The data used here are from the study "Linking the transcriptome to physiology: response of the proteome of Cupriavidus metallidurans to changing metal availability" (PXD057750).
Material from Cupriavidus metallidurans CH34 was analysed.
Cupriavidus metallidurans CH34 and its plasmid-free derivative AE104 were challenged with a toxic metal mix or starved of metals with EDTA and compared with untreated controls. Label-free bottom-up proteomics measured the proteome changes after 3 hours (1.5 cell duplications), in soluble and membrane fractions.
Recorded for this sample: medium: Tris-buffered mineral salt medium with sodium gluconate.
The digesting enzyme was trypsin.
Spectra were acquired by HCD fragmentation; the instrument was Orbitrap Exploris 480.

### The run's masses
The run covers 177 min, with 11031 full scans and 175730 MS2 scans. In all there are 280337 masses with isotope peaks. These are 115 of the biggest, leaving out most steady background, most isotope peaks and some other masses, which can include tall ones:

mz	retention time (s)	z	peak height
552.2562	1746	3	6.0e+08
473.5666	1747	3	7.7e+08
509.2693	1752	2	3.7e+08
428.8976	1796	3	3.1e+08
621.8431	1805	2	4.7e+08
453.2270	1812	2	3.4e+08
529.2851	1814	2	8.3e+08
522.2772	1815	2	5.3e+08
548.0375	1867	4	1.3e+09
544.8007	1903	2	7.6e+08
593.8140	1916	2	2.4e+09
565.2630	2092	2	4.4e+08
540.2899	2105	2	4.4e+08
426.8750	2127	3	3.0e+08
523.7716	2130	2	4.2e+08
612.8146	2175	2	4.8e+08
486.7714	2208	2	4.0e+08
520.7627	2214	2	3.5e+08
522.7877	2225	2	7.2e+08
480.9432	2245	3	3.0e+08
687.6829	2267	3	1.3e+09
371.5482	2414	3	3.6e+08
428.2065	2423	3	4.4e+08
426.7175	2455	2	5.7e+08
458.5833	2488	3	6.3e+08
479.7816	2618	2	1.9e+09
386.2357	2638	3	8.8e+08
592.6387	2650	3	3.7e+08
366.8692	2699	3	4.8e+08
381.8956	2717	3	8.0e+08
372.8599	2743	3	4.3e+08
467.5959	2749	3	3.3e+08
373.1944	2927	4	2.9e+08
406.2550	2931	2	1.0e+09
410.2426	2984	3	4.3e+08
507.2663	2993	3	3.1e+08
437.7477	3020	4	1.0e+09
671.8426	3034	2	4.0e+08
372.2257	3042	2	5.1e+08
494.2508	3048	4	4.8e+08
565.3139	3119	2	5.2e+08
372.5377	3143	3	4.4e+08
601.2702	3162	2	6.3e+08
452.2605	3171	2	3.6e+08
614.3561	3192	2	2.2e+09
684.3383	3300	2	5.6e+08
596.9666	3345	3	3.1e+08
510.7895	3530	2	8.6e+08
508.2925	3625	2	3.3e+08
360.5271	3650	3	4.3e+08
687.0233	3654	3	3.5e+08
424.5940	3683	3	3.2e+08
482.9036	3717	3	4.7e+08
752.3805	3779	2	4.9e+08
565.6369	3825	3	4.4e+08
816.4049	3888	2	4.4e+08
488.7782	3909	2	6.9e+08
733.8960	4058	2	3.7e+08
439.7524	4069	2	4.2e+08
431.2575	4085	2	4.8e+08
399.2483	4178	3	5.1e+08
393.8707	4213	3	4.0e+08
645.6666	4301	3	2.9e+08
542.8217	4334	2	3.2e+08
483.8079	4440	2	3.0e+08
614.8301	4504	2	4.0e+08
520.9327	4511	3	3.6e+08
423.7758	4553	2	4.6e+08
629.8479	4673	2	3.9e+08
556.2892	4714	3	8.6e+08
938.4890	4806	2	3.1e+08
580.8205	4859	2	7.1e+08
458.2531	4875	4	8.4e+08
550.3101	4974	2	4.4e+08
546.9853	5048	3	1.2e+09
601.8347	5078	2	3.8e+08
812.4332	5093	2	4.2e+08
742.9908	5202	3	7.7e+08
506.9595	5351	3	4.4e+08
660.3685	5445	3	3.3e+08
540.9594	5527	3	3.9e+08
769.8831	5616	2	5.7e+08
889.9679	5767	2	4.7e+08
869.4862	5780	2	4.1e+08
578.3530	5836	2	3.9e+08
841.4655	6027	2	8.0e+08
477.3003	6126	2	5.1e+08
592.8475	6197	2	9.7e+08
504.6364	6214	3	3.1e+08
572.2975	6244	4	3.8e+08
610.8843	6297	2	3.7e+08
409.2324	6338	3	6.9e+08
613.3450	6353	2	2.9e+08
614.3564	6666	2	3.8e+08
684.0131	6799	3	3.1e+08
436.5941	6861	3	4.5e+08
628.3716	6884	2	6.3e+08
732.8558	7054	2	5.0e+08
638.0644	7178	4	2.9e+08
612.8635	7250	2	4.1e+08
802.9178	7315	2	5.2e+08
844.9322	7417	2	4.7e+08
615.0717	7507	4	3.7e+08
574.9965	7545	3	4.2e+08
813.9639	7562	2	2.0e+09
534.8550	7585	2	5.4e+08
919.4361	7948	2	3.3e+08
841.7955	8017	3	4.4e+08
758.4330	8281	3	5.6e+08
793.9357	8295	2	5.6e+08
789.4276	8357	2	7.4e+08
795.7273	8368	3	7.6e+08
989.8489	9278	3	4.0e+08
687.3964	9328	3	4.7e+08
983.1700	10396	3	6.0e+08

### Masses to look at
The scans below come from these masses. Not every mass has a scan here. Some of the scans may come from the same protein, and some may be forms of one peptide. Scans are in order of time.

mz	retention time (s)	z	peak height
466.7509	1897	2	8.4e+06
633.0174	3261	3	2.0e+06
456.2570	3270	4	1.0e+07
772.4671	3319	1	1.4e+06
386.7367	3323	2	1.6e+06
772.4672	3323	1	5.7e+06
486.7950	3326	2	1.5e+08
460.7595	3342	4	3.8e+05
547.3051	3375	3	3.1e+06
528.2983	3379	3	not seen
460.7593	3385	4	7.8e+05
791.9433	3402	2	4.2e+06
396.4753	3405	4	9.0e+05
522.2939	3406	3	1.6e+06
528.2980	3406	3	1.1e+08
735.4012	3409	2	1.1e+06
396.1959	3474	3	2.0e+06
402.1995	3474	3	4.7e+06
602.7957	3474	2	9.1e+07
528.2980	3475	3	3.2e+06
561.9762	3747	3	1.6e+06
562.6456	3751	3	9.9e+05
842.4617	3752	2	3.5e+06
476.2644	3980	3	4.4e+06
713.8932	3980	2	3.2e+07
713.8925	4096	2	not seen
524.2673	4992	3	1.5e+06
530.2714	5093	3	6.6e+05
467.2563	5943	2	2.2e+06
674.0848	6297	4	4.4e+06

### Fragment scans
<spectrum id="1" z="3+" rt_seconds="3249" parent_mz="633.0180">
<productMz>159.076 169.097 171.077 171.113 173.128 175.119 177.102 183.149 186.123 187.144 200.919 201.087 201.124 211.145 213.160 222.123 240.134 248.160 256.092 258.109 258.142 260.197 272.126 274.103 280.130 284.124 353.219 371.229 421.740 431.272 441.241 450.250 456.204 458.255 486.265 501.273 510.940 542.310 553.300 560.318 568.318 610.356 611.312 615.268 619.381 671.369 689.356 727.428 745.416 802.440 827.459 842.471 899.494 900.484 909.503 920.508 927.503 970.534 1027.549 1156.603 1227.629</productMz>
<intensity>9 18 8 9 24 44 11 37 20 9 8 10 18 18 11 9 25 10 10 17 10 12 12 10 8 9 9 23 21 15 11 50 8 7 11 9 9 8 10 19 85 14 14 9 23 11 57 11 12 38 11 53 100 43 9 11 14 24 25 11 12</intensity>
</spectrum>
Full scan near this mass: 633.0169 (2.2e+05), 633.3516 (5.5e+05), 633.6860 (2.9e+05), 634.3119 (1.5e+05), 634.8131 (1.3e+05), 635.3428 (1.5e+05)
Peak identities: y1 +R at 175.119 | y3 +AK[Carbamidomethyl] at 431.272 | y4 +E at 560.318 | y5 +E at 689.356 | y6 +L at 802.440 | y7 +P at 899.494 | y7^2 at 450.250 | y8 +A at 970.534 | y9 +G at 1027.549 | y10 +E at 1156.603 | y11 +A at 1227.629 | b2 +EK at 258.142 | b3 +L at 371.229 | b9 at 927.503 | y4-H2O at 542.310 | y7-H2O^2 at 441.241 | b2-H2O at 240.134 | b3-H2O at 353.219 | b9-H2O at 909.503 | AP internal at 169.097 | VA internal at 171.113 | VT-CO internal at 173.128 | PL-CO internal at 183.149 | AE internal at 201.087 | VT internal at 201.124 | PL internal at 211.145 | LV internal at 213.160 | AEG internal at 258.109
Sequences that fit:
  EKLVTVAEGAPLEEAK[Carbamidomethyl]R 75%
  something unlisted 25%
Protein: Inosine-5'-monophosphate dehydrogenase (guaB, Q1LND2), if the peptide is right

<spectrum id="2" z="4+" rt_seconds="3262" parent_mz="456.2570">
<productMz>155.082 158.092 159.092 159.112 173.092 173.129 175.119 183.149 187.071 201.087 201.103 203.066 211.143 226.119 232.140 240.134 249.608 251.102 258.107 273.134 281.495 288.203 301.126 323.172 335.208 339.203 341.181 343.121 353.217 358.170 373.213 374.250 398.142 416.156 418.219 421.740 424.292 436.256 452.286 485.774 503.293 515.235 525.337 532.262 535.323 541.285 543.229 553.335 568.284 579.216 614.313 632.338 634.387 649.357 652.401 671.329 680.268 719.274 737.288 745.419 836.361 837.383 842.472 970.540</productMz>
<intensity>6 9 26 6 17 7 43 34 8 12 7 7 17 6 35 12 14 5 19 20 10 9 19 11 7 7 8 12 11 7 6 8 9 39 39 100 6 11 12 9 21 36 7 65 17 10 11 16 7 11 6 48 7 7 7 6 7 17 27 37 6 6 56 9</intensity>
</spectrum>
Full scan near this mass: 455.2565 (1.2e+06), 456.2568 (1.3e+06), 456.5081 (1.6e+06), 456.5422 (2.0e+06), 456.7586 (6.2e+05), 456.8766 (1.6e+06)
Peak identities: y1 +R at 175.119 | y3 +AK at 374.250 | y4 +E at 503.293 | y5 +E at 632.338 | y6 +L at 745.419 | y6^2 at 373.213 | y7 +P at 842.472 | y7^2 at 421.740 | y7^3 at 281.495 | y9^2 +GA at 485.774 | b2 +[Glu->pyro-Glu]-EK at 240.134 | b3 +L at 353.217 | b4 +V at 452.286 | b5 +T at 553.335 | b6 +V at 652.401 | y1-NH3 at 158.092 | y10-H2O^2 at 541.285 | b3-H2O at 335.208 | b5-H2O at 535.323 | b6-H2O at 634.387 | a4 at 424.292 | a5 at 525.337 | AE-CO internal at 173.092 | PL-CO internal at 183.149 | EG internal at 187.071 | AE internal at 201.087 | PL internal at 211.143 | GAP internal at 226.119 | AEG internal at 258.107 | GAPL internal at 339.203
Sequences that fit:
  [Glu->pyro-Glu]-EKLVTVAEGAPLEEAKR 65%
  something unlisted 35%
Protein: Inosine-5'-monophosphate dehydrogenase (guaB, Q1LND2), if the peptide is right

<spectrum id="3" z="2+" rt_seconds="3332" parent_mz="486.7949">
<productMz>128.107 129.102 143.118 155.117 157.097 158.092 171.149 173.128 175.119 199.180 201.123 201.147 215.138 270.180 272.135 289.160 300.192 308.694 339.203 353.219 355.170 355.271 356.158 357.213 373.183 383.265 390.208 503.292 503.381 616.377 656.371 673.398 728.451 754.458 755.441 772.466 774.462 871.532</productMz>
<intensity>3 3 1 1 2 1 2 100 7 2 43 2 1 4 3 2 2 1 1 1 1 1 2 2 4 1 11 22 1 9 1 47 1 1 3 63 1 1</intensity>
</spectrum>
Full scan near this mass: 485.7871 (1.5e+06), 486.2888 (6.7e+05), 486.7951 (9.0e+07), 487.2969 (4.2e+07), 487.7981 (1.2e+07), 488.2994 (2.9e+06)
Peak identities: y1 +R at 175.119 | y2 +N at 289.160 | y3 +T at 390.208 | y4 +I at 503.292 | y5 +I at 616.377 | y5^2 at 308.694 | y6 +G at 673.398 | y7 +V at 772.466 | y8 +V at 871.532 | b2 +TV at 201.123 | b3 +V at 300.192 | b4 +G at 357.213 | y1-NH3 at 158.092 | y2-NH3 at 272.135 | y3-NH3 at 373.183 | y6-NH3 at 656.371 | y7-H2O at 754.458 | y7-NH3 at 755.441 | b4-H2O at 339.203 | a2 at 173.128 | VG-CO internal at 129.102 | VG internal at 157.097 | IT internal at 215.138 | VGI internal at 270.180 | VGII internal at 383.265
Sequences that fit:
  TVVGIITNR 99%
Protein: Inosine-5'-monophosphate dehydrogenase (guaB, Q1LND2)

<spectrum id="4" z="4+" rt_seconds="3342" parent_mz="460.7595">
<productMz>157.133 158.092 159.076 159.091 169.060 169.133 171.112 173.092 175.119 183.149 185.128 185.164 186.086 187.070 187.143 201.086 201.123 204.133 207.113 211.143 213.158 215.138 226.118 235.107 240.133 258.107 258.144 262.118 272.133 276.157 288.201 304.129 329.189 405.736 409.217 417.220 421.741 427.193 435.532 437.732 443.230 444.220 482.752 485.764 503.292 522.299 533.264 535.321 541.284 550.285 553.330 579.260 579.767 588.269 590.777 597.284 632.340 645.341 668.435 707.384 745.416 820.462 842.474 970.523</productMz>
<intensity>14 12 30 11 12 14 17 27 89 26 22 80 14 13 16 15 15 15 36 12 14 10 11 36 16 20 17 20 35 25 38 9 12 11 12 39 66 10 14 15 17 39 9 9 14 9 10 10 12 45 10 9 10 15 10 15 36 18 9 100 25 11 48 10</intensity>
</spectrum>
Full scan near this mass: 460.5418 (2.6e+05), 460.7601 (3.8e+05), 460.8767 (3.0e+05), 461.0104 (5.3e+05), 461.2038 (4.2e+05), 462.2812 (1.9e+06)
Peak identities: y1 +R at 175.119 | y4 +EAK at 503.292 | y5 +E at 632.340 | y6 +L at 745.416 | y7 +P at 842.474 | y7^2 at 421.741 | y9 +GA at 970.523 | y9^2 at 485.764 | y10^2 +E at 550.285 | b2 +EK at 258.144 | y1-NH3 at 158.092 | y10-H2O^2 at 541.284 | b2-H2O at 240.133 | b5-H2O at 553.330 | GAP internal at 226.118 | AEG internal at 258.107
Sequences that fit:
  EKLVTVAEGAPLEEAKR 99%
Protein: Inosine-5'-monophosphate dehydrogenase (guaB, Q1LND2)

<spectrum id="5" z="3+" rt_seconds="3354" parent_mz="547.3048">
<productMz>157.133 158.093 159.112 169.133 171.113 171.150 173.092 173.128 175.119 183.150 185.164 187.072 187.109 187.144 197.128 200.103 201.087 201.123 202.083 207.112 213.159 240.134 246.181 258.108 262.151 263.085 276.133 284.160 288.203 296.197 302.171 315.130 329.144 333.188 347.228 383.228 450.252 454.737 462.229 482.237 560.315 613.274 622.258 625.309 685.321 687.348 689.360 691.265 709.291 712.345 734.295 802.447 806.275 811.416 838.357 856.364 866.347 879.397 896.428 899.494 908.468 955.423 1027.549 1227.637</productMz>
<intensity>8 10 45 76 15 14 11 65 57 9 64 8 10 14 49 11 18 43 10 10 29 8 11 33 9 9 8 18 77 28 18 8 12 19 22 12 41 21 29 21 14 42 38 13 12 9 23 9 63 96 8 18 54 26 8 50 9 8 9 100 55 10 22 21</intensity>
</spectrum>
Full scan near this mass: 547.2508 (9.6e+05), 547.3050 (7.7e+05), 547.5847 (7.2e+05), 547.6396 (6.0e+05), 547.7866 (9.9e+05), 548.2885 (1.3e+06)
Peak identities: y1 +R at 175.119 | y4 +EAK[Carbamidomethyl] at 560.315 | y5 +E at 689.360 | y6 +L at 802.447 | y7 +P at 899.494 | y7^2 at 450.252 | y9 +GA at 1027.549 | y11 +AE at 1227.637 | b2 +LV at 213.159 | y1-NH3 at 158.093 | b3-H2O at 296.197 | a2 at 185.164 | AEG internal at 258.108 | AEGA internal at 329.144
Sequences that fit:
  LVTVAEGAPLEEAK[Carbamidomethyl]R 70%
  something unlisted 30%
Protein: Inosine-5'-monophosphate dehydrogenase (guaB, Q1LND2), if the peptide is right

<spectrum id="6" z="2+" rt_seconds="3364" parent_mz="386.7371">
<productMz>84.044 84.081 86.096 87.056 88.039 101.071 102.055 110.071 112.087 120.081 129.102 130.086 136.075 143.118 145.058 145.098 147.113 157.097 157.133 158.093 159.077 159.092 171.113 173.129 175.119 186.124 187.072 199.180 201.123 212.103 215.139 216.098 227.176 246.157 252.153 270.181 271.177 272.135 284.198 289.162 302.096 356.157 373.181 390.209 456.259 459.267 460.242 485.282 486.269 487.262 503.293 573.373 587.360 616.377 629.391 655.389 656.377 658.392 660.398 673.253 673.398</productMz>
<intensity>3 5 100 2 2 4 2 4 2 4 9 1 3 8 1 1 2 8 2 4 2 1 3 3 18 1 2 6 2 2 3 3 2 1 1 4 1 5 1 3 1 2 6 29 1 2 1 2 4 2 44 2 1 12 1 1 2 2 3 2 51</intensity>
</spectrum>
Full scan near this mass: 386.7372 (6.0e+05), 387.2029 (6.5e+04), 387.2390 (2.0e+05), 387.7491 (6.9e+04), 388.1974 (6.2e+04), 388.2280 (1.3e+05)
Against scan 3, the neutral mass is about 200.12 Da lighter. Recurring here: that scan's y1, y2, y3, y4, y5 and y6. Shifted by that mass: scan 3's b4 to 157.097 (b2 here).
Peak identities: y1 +R at 175.119 | y2 +N at 289.162 | y3 +T at 390.209 | y4 +I at 503.293 | y4^2 at 252.153 | y5 +I at 616.377 | y6 +G at 673.398 | b2 +VG at 157.097 | b3 +I at 270.181 | y1-NH3 at 158.093 | y2-NH3 at 272.135 | y3-NH3 at 373.181 | y4-H2O at 485.282 | y4-NH3 at 486.269 | y6-H2O at 655.389 | y6-NH3 at 656.377 | a2 at 129.102 | GI-CO internal at 143.118 | GI internal at 171.113 | II-CO internal at 199.180 | IT internal at 215.139 | TN internal at 216.098 | II internal at 227.176 | GII internal at 284.198 | Imm-L/I at 86.096 | Imm-N at 87.056 | Imm-R-NH3 at 112.087
Sequences that fit:
  VGIITNR 99%
Protein: Inosine-5'-monophosphate dehydrogenase (guaB, Q1LND2)

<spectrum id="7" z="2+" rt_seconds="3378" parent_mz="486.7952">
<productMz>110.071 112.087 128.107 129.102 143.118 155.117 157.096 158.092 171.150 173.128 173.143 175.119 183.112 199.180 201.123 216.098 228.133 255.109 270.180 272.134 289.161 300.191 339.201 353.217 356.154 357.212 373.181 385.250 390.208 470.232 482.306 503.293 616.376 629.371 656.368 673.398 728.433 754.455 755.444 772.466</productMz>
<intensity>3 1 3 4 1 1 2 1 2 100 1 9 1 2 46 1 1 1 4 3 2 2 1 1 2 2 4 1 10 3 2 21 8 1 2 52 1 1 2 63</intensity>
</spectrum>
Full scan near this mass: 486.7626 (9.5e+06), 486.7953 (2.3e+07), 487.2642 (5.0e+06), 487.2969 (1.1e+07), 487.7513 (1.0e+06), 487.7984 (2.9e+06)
The same precursor as scan 3. Shared peaks include that scan's b4, y1, y2, y3, y4, y5, y6 and y7.
Peak identities: y1 +R at 175.119 | y2 +N at 289.161 | y3 +T at 390.208 | y4 +I at 503.293 | y5 +I at 616.376 | y6 +G at 673.398 | y7 +V at 772.466 | b2 +TV at 201.123 | b3 +V at 300.191 | b4 +G at 357.212 | y1-NH3 at 158.092 | y2-NH3 at 272.134 | y3-NH3 at 373.181 | y6-NH3 at 656.368 | y7-H2O at 754.455 | y7-NH3 at 755.444 | b2-H2O at 183.112 | b4-H2O at 339.201 | a2 at 173.128 | VG-CO internal at 129.102 | VG internal at 157.096 | TN internal at 216.098 | VGI internal at 270.180 | Imm-R-NH3 at 112.087
Sequences that fit:
  TVVGIITNR 99%
Protein: Inosine-5'-monophosphate dehydrogenase (guaB, Q1LND2)

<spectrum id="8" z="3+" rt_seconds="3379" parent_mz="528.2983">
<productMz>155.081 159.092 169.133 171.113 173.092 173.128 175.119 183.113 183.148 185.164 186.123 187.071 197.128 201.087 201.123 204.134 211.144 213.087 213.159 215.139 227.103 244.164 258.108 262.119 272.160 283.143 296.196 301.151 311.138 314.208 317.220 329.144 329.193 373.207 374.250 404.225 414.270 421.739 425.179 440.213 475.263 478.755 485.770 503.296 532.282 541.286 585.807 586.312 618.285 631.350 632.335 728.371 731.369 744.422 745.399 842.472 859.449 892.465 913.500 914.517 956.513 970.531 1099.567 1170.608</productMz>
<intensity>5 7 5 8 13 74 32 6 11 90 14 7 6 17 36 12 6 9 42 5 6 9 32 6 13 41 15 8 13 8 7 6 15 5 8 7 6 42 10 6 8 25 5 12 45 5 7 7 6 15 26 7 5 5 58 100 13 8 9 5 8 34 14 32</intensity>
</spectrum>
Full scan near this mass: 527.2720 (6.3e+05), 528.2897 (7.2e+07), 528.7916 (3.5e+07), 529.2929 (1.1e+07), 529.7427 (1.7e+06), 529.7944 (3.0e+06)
Against scan 4, this peptide measures about 257.14 Da lighter. Recurring here: that scan's y1, y4, y5, y7, y7^2, y9 and y9^2.
Peak identities: y1 +R at 175.119 | y3 +AK at 374.250 | y4 +E at 503.296 | y5 +E at 632.335 | y7 +PL at 842.472 | y7^2 at 421.739 | y8 +A at 913.500 | y9 +G at 970.531 | y9^2 at 485.770 | y10 +E at 1099.567 | y11 +A at 1170.608 | y11^2 at 585.807 | b2 +LV at 213.159 | b3 +T at 314.208 | y10-H2O^2 at 541.286 | b3-H2O at 296.196 | a2 at 185.164 | VA internal at 171.113 | AE-CO internal at 173.092 | VT-CO internal at 173.128 | VT-H2O internal at 183.113 | PL-CO internal at 183.148 | EG internal at 187.071 | AE internal at 201.087 | VT internal at 201.123 | PL internal at 211.144 | AEG internal at 258.108 | TVA internal at 272.160 | AEGA internal at 329.144 | y11^2 13C at 586.312
Sequences that fit:
  LVTVAEGAPLEEAKR 99%
Protein: Inosine-5'-monophosphate dehydrogenase (guaB, Q1LND2)

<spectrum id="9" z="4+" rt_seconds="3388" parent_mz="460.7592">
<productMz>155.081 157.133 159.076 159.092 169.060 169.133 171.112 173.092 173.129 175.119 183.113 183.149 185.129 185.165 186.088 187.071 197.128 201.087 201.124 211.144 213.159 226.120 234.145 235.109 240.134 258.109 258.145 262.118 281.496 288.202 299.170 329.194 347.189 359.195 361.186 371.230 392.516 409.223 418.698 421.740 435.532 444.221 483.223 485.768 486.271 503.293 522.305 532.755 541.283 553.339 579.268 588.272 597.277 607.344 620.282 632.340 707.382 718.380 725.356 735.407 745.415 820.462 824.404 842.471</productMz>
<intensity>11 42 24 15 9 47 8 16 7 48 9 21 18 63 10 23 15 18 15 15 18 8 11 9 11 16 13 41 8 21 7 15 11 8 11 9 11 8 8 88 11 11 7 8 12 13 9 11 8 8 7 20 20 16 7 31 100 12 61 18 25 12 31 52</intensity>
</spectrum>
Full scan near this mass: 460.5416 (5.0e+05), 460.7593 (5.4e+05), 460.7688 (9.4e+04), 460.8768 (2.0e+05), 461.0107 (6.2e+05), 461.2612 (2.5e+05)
The same precursor as scan 4. Recurring here: scan 4's b2, y1, y4, y5, y6, y7, y7^2 and y9^2.
Peak identities: y1 +R at 175.119 | y4 +EAK at 503.293 | y5 +E at 632.340 | y6 +L at 745.415 | y7 +P at 842.471 | y7^2 at 421.740 | y7^3 at 281.496 | y9^2 +GA at 485.768 | y14^2 at 735.407 | b2 +EK at 258.145 | b3 +L at 371.230 | y4-NH3 at 486.271 | y10-H2O^2 at 541.283 | b2-H2O at 240.134 | b5-H2O at 553.339 | GAP internal at 226.120 | AEG internal at 258.109
Sequences that fit:
  EKLVTVAEGAPLEEAKR 99%
Protein: Inosine-5'-monophosphate dehydrogenase (guaB, Q1LND2)

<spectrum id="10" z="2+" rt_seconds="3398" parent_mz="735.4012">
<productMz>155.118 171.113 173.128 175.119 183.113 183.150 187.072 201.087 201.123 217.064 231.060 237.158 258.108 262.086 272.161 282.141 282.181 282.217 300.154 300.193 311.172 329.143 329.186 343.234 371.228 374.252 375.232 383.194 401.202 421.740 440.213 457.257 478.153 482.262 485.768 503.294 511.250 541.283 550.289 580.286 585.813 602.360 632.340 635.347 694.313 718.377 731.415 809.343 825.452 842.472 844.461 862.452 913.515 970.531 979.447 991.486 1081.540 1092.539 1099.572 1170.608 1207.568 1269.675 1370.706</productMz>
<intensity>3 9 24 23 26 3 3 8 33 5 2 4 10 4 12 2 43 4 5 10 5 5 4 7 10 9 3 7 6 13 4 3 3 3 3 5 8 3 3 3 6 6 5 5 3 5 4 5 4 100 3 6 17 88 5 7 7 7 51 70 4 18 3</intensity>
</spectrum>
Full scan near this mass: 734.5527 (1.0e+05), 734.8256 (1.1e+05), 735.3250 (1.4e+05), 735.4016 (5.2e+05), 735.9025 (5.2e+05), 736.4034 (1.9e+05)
Against scan 8, the neutral mass is about 113.09 Da lighter. Recurring here: scan 8's y7, y7^2, y8, y9, y9^2, y10, y11 and y11^2. Moved by the same mass: that scan's b3 to 201.123 (b2 here).
Peak identities: y1 +R at 175.119 | y3 +AK at 374.252 | y4 +E at 503.294 | y5 +E at 632.340 | y7 +PL at 842.472 | y7^2 at 421.740 | y8 +A at 913.515 | y8^2 at 457.257 | y9 +G at 970.531 | y9^2 at 485.768 | y10 +E at 1099.572 | y10^2 at 550.289 | y11 +A at 1170.608 | y11^2 at 585.813 | y12 +V at 1269.675 | y12^2 at 635.347 | y13 +T at 1370.706 | b2 +VT at 201.123 | b3 +V at 300.193 | b4 +A at 371.228 | y7-NH3 at 825.452 | y10-H2O^2 at 541.283 | b2-H2O at 183.113 | b3-H2O at 282.181 | b5-H2O at 482.262 | a2 at 173.128 | a4 at 343.234 | VA internal at 171.113 | EG internal at 187.072 | AE internal at 201.087 | AEG internal at 258.108 | TVA internal at 272.161 | VAE internal at 300.154 | AEGA internal at 329.143 | TVAE internal at 401.202
Sequences that fit:
  VTVAEGAPLEEAKR 99%
Protein: Inosine-5'-monophosphate dehydrogenase (guaB, Q1LND2)

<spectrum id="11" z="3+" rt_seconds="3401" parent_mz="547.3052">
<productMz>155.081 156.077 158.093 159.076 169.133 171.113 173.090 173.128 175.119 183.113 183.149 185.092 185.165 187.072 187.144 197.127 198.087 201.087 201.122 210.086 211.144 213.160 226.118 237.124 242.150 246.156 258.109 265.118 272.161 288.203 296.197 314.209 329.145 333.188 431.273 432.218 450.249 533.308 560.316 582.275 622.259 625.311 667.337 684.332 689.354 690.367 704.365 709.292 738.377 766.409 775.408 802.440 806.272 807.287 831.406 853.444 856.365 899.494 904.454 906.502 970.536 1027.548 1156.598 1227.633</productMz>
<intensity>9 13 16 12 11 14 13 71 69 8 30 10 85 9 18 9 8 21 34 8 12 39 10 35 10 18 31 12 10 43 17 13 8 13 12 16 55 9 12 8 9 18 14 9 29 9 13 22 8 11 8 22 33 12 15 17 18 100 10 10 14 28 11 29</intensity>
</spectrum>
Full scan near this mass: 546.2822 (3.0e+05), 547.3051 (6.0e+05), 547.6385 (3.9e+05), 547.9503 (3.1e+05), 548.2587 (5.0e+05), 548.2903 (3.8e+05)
Compared with scan 8, this peptide measures about 57.02 Da heavier. Shared peaks include that scan's b2, b3 and y1. Shifted by that mass, divided by the ion's charge: scan 8's y3 to 431.273, y4 to 560.316, y5 to 689.354, y7 to 899.494, y7^2 to 450.249.
Peak identities: y1 +R at 175.119 | y3 +AK[Carbamidomethyl] at 431.273 | y4 +E at 560.316 | y5 +E at 689.354 | y6 +L at 802.440 | y7 +P at 899.494 | y7^2 at 450.249 | y8 +A at 970.536 | y9 +G at 1027.548 | y10 +E at 1156.598 | y11 +A at 1227.633 | b2 +LV at 213.160 | b3 +T at 314.209 | y1-NH3 at 158.093 | b3-H2O at 296.197 | a2 at 185.165 | EG-CO internal at 159.076 | VA internal at 171.113 | AE-CO internal at 173.090 | VT-CO internal at 173.128 | VT-H2O internal at 183.113 | PL-CO internal at 183.149 | EG internal at 187.072 | AE internal at 201.087 | VT internal at 201.122 | PL internal at 211.144 | GAP internal at 226.118 | AEG internal at 258.109 | TVA internal at 272.161 | AEGA internal at 329.145
Sequences that fit:
  LVTVAEGAPLEEAK[Carbamidomethyl]R 70%
  something unlisted 30%
Protein: Inosine-5'-monophosphate dehydrogenase (guaB, Q1LND2), if the peptide is right

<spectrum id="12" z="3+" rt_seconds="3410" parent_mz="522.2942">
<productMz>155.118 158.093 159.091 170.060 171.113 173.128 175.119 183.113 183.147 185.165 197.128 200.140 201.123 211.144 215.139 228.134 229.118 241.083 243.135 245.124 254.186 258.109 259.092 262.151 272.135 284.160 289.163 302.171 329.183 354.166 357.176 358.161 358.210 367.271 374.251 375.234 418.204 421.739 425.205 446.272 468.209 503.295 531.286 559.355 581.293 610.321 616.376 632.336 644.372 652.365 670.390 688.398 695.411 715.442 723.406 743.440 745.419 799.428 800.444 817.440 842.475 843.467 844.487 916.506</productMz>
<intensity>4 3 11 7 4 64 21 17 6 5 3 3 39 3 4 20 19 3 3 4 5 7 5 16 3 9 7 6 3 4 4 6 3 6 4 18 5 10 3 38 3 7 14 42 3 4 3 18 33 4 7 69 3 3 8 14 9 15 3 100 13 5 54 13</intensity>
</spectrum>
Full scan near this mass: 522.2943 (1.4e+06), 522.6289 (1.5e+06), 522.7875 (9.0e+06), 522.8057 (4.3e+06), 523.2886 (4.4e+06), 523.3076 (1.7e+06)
Peak identities: y1 +R at 175.119 | y3 +AK at 374.251 | y4 +E at 503.295 | y5 +E at 632.336 | y6 +L at 745.419 | y7 +P at 842.475 | y7^2 at 421.739 | b7 at 652.365 | b8 +A at 723.406 | y1-NH3 at 158.093 | a2 at 185.165 | a8 at 695.411
Sequences that fit:
  LVT[Dehydrated]VAEGAPLEEAKR 25%
  LVTVAE[Dehydrated]GAPLEEAKR 10%
  something unlisted 65%
Protein: Inosine-5'-monophosphate dehydrogenase (guaB, Q1LND2), if the peptide is right

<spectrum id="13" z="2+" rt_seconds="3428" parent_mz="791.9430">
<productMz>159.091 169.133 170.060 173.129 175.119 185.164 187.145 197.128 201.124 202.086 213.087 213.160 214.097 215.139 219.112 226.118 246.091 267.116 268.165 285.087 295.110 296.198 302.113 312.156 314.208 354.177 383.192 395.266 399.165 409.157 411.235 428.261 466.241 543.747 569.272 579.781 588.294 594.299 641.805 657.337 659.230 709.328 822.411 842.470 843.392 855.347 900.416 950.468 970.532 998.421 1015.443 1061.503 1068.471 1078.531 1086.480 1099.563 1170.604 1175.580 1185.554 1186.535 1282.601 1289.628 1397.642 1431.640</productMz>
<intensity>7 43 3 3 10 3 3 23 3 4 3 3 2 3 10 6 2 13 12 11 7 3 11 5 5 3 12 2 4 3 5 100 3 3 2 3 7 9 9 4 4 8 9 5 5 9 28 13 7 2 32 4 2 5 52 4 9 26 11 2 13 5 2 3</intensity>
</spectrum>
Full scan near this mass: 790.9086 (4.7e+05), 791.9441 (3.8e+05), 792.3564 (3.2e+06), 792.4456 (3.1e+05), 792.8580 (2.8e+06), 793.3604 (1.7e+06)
Same neutral mass as scan 8, at another charge. Shared peaks include scan 8's b2, b3, y1, y7, y9, y10 and y11.
Peak identities: y1 +R at 175.119 | y7 at 842.470 | y9 +GA at 970.532 | y10 +E at 1099.563 | y11 +A at 1170.604 | b2 +LV at 213.160 | b3 +T at 314.208 | b3-H2O at 296.198 | b4-H2O at 395.266 | a2 at 185.164
Sequences that fit:
  LVTVAEGAPLEEAKR 90%
Protein: Inosine-5'-monophosphate dehydrogenase (guaB, Q1LND2)

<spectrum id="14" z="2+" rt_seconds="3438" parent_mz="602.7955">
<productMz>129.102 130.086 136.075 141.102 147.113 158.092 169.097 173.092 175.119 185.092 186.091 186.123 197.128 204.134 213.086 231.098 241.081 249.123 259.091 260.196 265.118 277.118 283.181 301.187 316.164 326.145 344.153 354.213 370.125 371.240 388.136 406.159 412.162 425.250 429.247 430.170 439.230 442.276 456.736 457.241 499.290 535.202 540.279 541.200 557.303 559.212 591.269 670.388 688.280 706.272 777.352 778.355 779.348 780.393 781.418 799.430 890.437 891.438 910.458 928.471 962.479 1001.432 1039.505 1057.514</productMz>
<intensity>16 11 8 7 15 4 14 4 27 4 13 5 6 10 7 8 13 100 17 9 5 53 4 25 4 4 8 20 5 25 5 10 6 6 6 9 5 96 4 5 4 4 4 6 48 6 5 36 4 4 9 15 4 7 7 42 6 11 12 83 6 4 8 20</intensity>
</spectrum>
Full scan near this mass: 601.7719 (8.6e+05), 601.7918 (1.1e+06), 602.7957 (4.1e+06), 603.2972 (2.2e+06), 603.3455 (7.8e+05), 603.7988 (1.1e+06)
Peak identities: y1 +R at 175.119 | y3 +PV at 371.240 | y4 +A at 442.276 | y5 +D at 557.303 | y6 +L at 670.388 | y7 +E at 799.430 | y8 +E at 928.471 | y9 +E at 1057.514 | b2 +FE at 277.118 | b3 +E at 406.159 | b4 +E at 535.202 | y1-NH3 at 158.092 | y3-NH3 at 354.213 | y4-NH3 at 425.250 | y5-NH3 at 540.279 | y7-H2O at 781.418 | y8-H2O at 910.458 | y9-H2O at 1039.505 | a2 at 249.123 | AP-CO internal at 141.102 | AP internal at 169.097 | PV internal at 197.128 | EE-CO internal at 231.098 | EE-H2O internal at 241.081 | EE internal at 259.091 | EEE-H2O internal at 370.125 | EEE internal at 388.136
Sequences that fit:
  FEEELDAPVR 99%
Protein: Inosine-5'-monophosphate dehydrogenase (guaB, Q1LND2)

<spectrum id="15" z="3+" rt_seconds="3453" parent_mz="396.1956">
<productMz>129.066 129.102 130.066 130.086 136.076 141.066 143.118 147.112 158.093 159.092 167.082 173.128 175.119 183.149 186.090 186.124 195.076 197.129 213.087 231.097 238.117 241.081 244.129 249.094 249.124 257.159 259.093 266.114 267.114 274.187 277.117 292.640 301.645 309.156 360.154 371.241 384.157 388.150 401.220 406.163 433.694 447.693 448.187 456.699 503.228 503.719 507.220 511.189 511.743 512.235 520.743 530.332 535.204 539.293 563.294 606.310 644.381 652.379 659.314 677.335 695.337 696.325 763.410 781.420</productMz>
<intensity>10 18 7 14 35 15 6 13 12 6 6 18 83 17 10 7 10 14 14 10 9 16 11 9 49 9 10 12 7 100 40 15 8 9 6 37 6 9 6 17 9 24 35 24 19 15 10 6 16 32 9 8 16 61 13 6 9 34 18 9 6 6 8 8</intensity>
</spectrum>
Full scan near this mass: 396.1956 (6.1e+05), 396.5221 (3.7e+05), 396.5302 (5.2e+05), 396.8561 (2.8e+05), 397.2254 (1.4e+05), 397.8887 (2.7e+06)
Relative to scan 14, this peptide measures about 18.01 Da lighter. The peaks in common include scan 14's b2, b3, b4, y1 and y3. Shifted by that mass: that scan's y5 to 539.293, y6 to 652.379, y7 to 781.420.
Peak identities: y1 +R at 175.119 | y2 +V at 274.187 | y3 +P at 371.241 | y3^2 at 186.124 | y5 +D[Dehydrated]A at 539.293 | y6 +L at 652.379 | y7 +E at 781.420 | b2 +FE at 277.117 | b3 +E at 406.163 | b4 +E at 535.204 | y1-NH3 at 158.093 | y2-NH3 at 257.159 | y7-H2O at 763.410 | y9-NH3^2 at 511.743 | b3-H2O at 388.150 | a2 at 249.124 | PV internal at 197.129 | EE-CO internal at 231.097 | EE-H2O internal at 241.081 | EE internal at 259.093 | D[Dehydrated]AP internal at 266.114
Sequences that fit:
  FEEELD[Dehydrated]APVR 90%
Protein: Inosine-5'-monophosphate dehydrogenase (guaB, Q1LND2)

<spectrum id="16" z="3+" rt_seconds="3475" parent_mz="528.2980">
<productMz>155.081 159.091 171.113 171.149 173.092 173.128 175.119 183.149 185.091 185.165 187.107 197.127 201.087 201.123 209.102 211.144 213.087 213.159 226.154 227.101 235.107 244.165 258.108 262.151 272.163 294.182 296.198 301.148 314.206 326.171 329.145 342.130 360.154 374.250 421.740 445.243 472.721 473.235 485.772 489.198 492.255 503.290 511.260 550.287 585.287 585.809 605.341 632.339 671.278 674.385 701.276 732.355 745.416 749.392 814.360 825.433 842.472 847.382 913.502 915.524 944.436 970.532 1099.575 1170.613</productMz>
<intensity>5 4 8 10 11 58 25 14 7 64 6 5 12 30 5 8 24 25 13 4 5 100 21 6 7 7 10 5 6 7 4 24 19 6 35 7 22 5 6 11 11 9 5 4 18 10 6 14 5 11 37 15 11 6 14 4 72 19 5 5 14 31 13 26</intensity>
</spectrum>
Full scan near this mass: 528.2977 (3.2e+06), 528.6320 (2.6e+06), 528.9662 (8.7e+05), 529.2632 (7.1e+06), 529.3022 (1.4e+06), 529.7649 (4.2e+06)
The same neutral mass as scan 13, in a different charge state. Recurring here: that scan's b2, b3, y1, y7, y9, y10 and y11.
Peak identities: y1 +R at 175.119 | y3 +AK at 374.250 | y4 +E at 503.290 | y5 +E at 632.339 | y6 +L at 745.416 | y7 +P at 842.472 | y7^2 at 421.740 | y8 +A at 913.502 | y9 +G at 970.532 | y9^2 at 485.772 | y10 +E at 1099.575 | y10^2 at 550.287 | y11 +A at 1170.613 | y11^2 at 585.809 | b2 +LV at 213.159 | b3 +T at 314.206 | y7-NH3 at 825.433 | b3-H2O at 296.198 | a2 at 185.165 | AEG internal at 258.108 | TVA internal at 272.163 | AEGA internal at 329.145
Sequences that fit:
  LVTVAEGAPLEEAKR 99%
Protein: Inosine-5'-monophosphate dehydrogenase (guaB, Q1LND2)
Probable second peptide in the scan: IPDFPEDPK, 2+, precursor 529.26. Ions: b2 at 211.144 | y2 at 244.165 | b3 at 326.171 | b4 at 473.235 | y5 at 585.287 | y6 at 732.355 | b7 at 814.360 | y7 at 847.382 | y8 at 944.436

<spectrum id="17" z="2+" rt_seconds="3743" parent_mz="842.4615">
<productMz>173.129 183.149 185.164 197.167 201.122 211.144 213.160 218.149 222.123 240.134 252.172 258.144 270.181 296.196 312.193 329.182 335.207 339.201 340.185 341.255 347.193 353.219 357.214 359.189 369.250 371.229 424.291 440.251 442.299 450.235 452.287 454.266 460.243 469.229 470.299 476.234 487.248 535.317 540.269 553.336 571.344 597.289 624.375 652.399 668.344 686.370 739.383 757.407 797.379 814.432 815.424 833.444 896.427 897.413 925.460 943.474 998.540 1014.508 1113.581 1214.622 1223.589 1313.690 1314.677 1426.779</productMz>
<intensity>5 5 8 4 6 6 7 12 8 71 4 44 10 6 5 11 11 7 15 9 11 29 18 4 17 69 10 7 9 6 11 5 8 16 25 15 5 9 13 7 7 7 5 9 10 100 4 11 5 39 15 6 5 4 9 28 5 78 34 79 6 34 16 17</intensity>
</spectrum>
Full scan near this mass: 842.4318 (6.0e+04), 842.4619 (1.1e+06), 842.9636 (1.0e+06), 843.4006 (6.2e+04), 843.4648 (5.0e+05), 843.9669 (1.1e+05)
Compared with scan 9, this peptide measures about 156.10 Da lighter. The peaks in common include scan 9's b2 and b3. Shifted by that mass: that scan's y4 to 347.193 (y3 here), y5 to 476.234 (y4 here), y7 to 686.370 (y6 here).
Peak identities: y2 +AK at 218.149 | y3 +E at 347.193 | y4 +E at 476.234 | y6 +PL at 686.370 | y7 +A at 757.407 | y8 +G at 814.432 | y9 +E at 943.474 | y10 +A at 1014.508 | y11 +V at 1113.581 | y12 +T at 1214.622 | y13 +V at 1313.690 | y14 +L at 1426.779 | b2 +EK at 258.144 | b3 +L at 371.229 | b4 +V at 470.299 | b5 +T at 571.344 | b10 at 998.540 | y2-NH3 at 201.122 | y3-H2O at 329.182 | y9-H2O at 925.460 | b2-H2O at 240.134 | b3-H2O at 353.219 | b4-H2O at 452.287 | b5-H2O at 553.336 | b6-H2O at 652.399 | a4 at 442.299 | PL-CO internal at 183.149 | LV-CO internal at 185.164 | PL internal at 211.144 | LV internal at 213.160 | GAPL internal at 339.201 | PLE internal at 340.185 | KLV internal at 341.255 | PLEE internal at 469.229 | PLEEA internal at 540.269
Sequences that fit:
  EKLVTVAEGAPLEEAK 99%
Protein: Inosine-5'-monophosphate dehydrogenase (guaB, Q1LND2)

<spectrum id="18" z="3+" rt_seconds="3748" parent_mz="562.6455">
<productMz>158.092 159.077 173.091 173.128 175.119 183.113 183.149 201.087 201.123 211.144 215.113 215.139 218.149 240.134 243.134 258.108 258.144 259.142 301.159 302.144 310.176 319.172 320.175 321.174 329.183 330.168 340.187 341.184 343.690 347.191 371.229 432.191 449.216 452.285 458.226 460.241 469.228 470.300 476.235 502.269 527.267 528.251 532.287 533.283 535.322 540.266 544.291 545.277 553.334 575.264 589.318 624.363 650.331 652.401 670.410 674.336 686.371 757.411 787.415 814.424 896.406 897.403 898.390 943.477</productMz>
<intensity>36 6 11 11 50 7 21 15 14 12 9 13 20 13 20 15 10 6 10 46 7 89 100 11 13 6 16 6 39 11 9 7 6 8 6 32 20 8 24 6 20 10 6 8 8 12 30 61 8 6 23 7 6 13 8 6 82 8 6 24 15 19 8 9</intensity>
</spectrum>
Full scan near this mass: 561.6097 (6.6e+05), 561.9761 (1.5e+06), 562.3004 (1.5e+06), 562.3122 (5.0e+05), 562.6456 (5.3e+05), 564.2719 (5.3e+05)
Peak identities: y2 +AK at 218.149 | y3 +E at 347.191 | y4 +E at 476.235 | y5 +L at 589.318 | y6 +P at 686.371 | y6^2 at 343.690 | y7 +A at 757.411 | y8 +G at 814.424 | y9 +E at 943.477 | b2 +EK at 258.144 | b3 +L at 371.229 | b4 +V at 470.300 | b6 +TV at 670.410 | y2-NH3 at 201.123 | y3-H2O at 329.183 | y3-NH3 at 330.168 | y4-H2O at 458.226 | b2-H2O at 240.134 | b4-H2O at 452.285 | b5-H2O at 553.334 | b6-H2O at 652.401 | AEG internal at 258.108 | PLE internal at 340.187 | PLEE internal at 469.228 | PLEEA internal at 540.266
Sequences that fit:
  EKLVTVAEGAPLEEAK as its M+2 isotope 99%
Protein: Inosine-5'-monophosphate dehydrogenase (guaB, Q1LND2)

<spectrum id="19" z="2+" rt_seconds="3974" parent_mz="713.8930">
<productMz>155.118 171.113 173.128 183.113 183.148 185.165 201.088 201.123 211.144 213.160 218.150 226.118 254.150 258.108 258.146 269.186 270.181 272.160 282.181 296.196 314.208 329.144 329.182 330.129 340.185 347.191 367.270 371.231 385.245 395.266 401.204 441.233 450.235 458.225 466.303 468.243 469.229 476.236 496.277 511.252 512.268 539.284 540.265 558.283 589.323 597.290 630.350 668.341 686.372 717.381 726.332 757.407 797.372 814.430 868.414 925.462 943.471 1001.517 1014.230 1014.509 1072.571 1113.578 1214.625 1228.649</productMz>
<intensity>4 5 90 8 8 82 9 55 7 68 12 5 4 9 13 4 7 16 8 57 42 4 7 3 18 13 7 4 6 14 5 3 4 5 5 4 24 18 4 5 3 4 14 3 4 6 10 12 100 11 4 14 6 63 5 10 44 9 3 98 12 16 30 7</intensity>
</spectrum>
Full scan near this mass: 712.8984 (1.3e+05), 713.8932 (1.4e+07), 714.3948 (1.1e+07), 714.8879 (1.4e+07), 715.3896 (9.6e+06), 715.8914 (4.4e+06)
Compared with scan 13, the neutral mass is about 156.10 Da lighter. Shared peaks include that scan's b2 and b3. Moved by the same mass: scan 13's y7 to 686.372 (y6 here), y9 to 814.430 (y8 here), y10 to 943.471 (y9 here), y11 to 1014.509 (y10 here).
Peak identities: y2 +AK at 218.150 | y3 +E at 347.191 | y4 +E at 476.236 | y5 +L at 589.323 | y6 +P at 686.372 | y7 +A at 757.407 | y8 +G at 814.430 | y9 +E at 943.471 | y10 +A at 1014.509 | y11 +V at 1113.578 | y12 +T at 1214.625 | b2 +LV at 213.160 | b3 +T at 314.208 | y2-NH3 at 201.123 | y3-H2O at 329.182 | y4-H2O at 458.225 | y9-H2O at 925.462 | b3-H2O at 296.196 | b4-H2O at 395.266 | b5-H2O at 466.303 | a2 at 185.165 | VA internal at 171.113 | PL-CO internal at 183.148 | AE internal at 201.088 | PL internal at 211.144 | GAP internal at 226.118 | TVA-H2O internal at 254.150 | AEG internal at 258.108 | TVA internal at 272.160 | APL internal at 282.181 | AEGA internal at 329.144 | EEA internal at 330.129 | PLE internal at 340.185 | VTVA internal at 371.231 | TVAE internal at 401.204 | PLEE internal at 469.229 | PLEEA internal at 540.265
Sequences that fit:
  LVTVAEGAPLEEAK 99%
Protein: Inosine-5'-monophosphate dehydrogenase (guaB, Q1LND2)

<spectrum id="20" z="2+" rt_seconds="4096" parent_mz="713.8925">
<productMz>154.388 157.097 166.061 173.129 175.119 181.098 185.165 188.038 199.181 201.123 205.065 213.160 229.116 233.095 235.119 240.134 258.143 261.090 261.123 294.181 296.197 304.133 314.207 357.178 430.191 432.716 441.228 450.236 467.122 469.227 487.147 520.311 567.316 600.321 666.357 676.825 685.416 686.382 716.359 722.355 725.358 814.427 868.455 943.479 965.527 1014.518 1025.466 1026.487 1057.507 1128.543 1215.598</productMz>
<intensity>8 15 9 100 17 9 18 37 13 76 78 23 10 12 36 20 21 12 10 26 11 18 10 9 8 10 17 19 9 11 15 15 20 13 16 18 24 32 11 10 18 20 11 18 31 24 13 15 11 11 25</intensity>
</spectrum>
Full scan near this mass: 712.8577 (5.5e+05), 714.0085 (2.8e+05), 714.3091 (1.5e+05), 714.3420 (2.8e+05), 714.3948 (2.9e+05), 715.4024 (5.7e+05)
The same precursor as scan 19, but 2 min later. Shared peaks include that scan's b2, b3, y6, y8, y9 and y10.
Peak identities: y6 at 686.382 | y8 +GA at 814.427 | y9 +E at 943.479 | y10 +A at 1014.518 | b2 +LV at 213.160 | b3 +T at 314.207 | y2-NH3 at 201.123 | b3-H2O at 296.197 | a2 at 185.165 | VAEG internal at 357.178
Sequences that fit:
  LVTVAEGAPLEEAK 90%
Protein: Inosine-5'-monophosphate dehydrogenase (guaB, Q1LND2)

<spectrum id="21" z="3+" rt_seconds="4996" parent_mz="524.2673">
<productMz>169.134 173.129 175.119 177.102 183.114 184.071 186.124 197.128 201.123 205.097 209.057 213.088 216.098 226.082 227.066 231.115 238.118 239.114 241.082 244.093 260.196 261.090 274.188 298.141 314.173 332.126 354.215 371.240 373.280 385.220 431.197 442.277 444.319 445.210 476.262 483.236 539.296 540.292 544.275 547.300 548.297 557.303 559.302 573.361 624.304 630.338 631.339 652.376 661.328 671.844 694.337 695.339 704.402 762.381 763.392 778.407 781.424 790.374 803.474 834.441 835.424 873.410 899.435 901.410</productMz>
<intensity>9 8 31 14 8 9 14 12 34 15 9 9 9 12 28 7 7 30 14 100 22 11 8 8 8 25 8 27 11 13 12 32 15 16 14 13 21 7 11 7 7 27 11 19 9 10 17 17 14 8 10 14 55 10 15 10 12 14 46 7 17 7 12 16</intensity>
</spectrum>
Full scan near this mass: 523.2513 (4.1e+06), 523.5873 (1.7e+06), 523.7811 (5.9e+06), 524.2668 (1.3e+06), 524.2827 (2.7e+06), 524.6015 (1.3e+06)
Compared with scan 15, the neutral mass is about 384.22 Da heavier. The peaks in common include that scan's y1, y2, y3, y3^2, y5, y6 and y7. Moved by the same mass: scan 15's b2 to 661.328 (b5 here), b3 to 790.374 (b6 here).
Peak identities: y1 +R at 175.119 | y2 +V at 274.188 | y3 +P at 371.240 | y3^2 at 186.124 | y4 +A at 442.277 | y5 +D[Dehydrated] at 539.296 | y6 +L at 652.376 | y7 +E at 781.424 | y11^2 at 671.844 | b3 +DLR at 385.220 | b5 +FE at 661.328 | b6 +E at 790.374 | y3-NH3 at 354.215 | b7-H2O at 901.410 | a2 at 201.123 | a6 at 762.381
Sequences that fit:
  DLRFEEELD[Dehydrated]APVR 50%
  DLRFEEE[Dehydrated]LDAPVR 35%
  something unlisted 15%
Protein: Inosine-5'-monophosphate dehydrogenase (guaB, Q1LND2)

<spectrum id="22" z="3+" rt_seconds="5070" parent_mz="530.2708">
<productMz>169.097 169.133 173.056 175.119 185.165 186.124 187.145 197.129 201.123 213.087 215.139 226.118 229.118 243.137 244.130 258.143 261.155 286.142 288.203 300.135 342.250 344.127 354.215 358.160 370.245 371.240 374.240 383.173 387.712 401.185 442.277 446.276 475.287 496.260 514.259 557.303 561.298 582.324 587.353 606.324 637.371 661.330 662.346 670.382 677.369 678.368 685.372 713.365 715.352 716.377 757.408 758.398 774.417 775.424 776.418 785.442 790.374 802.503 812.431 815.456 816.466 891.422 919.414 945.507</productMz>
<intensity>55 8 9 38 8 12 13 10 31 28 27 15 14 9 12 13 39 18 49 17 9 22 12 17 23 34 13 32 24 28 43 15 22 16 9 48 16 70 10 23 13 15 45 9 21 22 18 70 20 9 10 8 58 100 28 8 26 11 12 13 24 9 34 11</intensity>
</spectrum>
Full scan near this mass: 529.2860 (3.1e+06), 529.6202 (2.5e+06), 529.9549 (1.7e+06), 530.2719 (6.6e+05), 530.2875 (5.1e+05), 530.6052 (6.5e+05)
Relative to scan 14, the neutral mass is about 384.21 Da heavier. Recurring here: scan 14's y1, y3, y4, y5 and y6. Moved by the same mass: that scan's b2 to 661.330 (b5 here), b3 to 790.374 (b6 here), b4 to 919.414 (b7 here).
Peak identities: y1 +R at 175.119 | y3 +PV at 371.240 | y3^2 at 186.124 | y4 +A at 442.277 | y5 +D at 557.303 | y6 +L at 670.382 | b2 +DL at 229.118 | b5 +RFE at 661.330 | b6 +E at 790.374 | b7 +E at 919.414 | y3-NH3 at 354.215 | a2 at 201.123 | a7 at 891.422 | ELD internal at 358.160
Sequences that fit:
  DLRFEEELDAPVR 99%
Protein: Inosine-5'-monophosphate dehydrogenase (guaB, Q1LND2)
Probable second peptide in the scan: KAGLPDMVPAMTINK, 3+, precursor 529.29. Ions: y2 at 261.155 | b4 at 370.245 | y3 at 374.240 | y4 at 475.287 | b6 at 582.324 | y5 at 606.324 | y6 at 677.369 | b7 at 713.365 | y7 at 774.417 | b8 at 812.431

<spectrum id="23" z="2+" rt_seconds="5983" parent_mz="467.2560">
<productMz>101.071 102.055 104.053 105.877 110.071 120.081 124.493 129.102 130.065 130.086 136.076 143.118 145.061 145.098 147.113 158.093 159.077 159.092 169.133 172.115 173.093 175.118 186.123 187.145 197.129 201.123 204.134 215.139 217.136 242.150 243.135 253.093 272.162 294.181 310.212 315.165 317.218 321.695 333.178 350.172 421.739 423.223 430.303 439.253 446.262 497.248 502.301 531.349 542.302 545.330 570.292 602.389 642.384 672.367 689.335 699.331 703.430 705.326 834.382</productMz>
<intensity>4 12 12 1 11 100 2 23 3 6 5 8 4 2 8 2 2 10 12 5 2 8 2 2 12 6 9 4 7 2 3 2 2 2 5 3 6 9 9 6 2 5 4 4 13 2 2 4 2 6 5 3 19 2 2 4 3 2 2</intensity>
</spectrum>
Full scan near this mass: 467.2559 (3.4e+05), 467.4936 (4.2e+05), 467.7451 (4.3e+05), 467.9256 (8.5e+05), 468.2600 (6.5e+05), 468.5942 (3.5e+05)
Peak identities: y1 +K at 147.113 | y2 +G at 204.134 | y3 +E at 333.178 | y4 +L at 446.262 | y5 +V at 545.330 | y6 +P at 642.384 | y6^2 at 321.695 | b2 +SG at 145.061 | y1-H2O at 129.102 | y1-NH3 at 130.086 | y2-H2O at 186.123 | y3-H2O at 315.165 | PV-CO internal at 169.133 | PV internal at 197.129 | LE-CO internal at 215.139 | LE internal at 243.135 | PVL internal at 310.212 | PVLE internal at 439.253 | Imm-E at 102.055 | Imm-F at 120.081
Sequences that fit:
  SGFPVLEGK 99%
Protein: Inosine-5'-monophosphate dehydrogenase (guaB, Q1LND2)

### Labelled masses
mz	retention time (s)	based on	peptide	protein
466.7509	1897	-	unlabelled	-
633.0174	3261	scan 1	EKLVTVAEGAPLEEAK[Carbamidomethyl]R (uncertain)	guaB, if the peptide is right
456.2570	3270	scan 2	[Glu->pyro-Glu]-EKLVTVAEGAPLEEAKR (uncertain)	guaB, if the peptide is right
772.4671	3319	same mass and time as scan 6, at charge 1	VGIITNR	guaB
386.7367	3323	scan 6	VGIITNR	guaB
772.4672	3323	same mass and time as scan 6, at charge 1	VGIITNR	guaB
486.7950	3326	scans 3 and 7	TVVGIITNR	guaB
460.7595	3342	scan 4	EKLVTVAEGAPLEEAKR	guaB
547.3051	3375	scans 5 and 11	LVTVAEGAPLEEAK[Carbamidomethyl]R (uncertain)	guaB, if the peptide is right
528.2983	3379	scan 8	LVTVAEGAPLEEAKR	guaB
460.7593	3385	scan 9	EKLVTVAEGAPLEEAKR	guaB
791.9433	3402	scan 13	LVTVAEGAPLEEAKR	guaB
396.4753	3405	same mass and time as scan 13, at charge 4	LVTVAEGAPLEEAKR	guaB
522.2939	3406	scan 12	LVT[Dehydrated]VAEGAPLEEAKR (only a guess)	guaB, if the peptide is right
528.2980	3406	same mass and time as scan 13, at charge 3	LVTVAEGAPLEEAKR	guaB
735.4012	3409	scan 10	VTVAEGAPLEEAKR	guaB
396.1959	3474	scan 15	FEEELD[Dehydrated]APVR	guaB
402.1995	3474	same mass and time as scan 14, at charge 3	FEEELDAPVR	guaB
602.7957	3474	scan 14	FEEELDAPVR	guaB
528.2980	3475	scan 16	LVTVAEGAPLEEAKR	guaB
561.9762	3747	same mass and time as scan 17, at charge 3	EKLVTVAEGAPLEEAK	guaB
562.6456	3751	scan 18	EKLVTVAEGAPLEEAK as its M+2 isotope	guaB
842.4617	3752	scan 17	EKLVTVAEGAPLEEAK	guaB
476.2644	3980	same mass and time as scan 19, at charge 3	LVTVAEGAPLEEAK	guaB
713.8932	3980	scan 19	LVTVAEGAPLEEAK	guaB
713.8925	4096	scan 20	LVTVAEGAPLEEAK	guaB
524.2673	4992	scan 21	DLRFEEELD[Dehydrated]APVR (site uncertain)	guaB
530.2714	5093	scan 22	DLRFEEELDAPVR	guaB
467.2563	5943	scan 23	SGFPVLEGK	guaB
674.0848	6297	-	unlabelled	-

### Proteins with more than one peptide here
- Scans 3, 4, 6, 7, 8, 9, 10, 13, 14, 15, 16, 17, 18, 19, 20, 21, 22 and 23: 10 peptides of Inosine-5'-monophosphate dehydrogenase (guaB, Q1LND2). These scans cover residues 118-148 and 155-171 of its 487 residues. Scans 1, 2, 5, 11 and 12 may belong here too.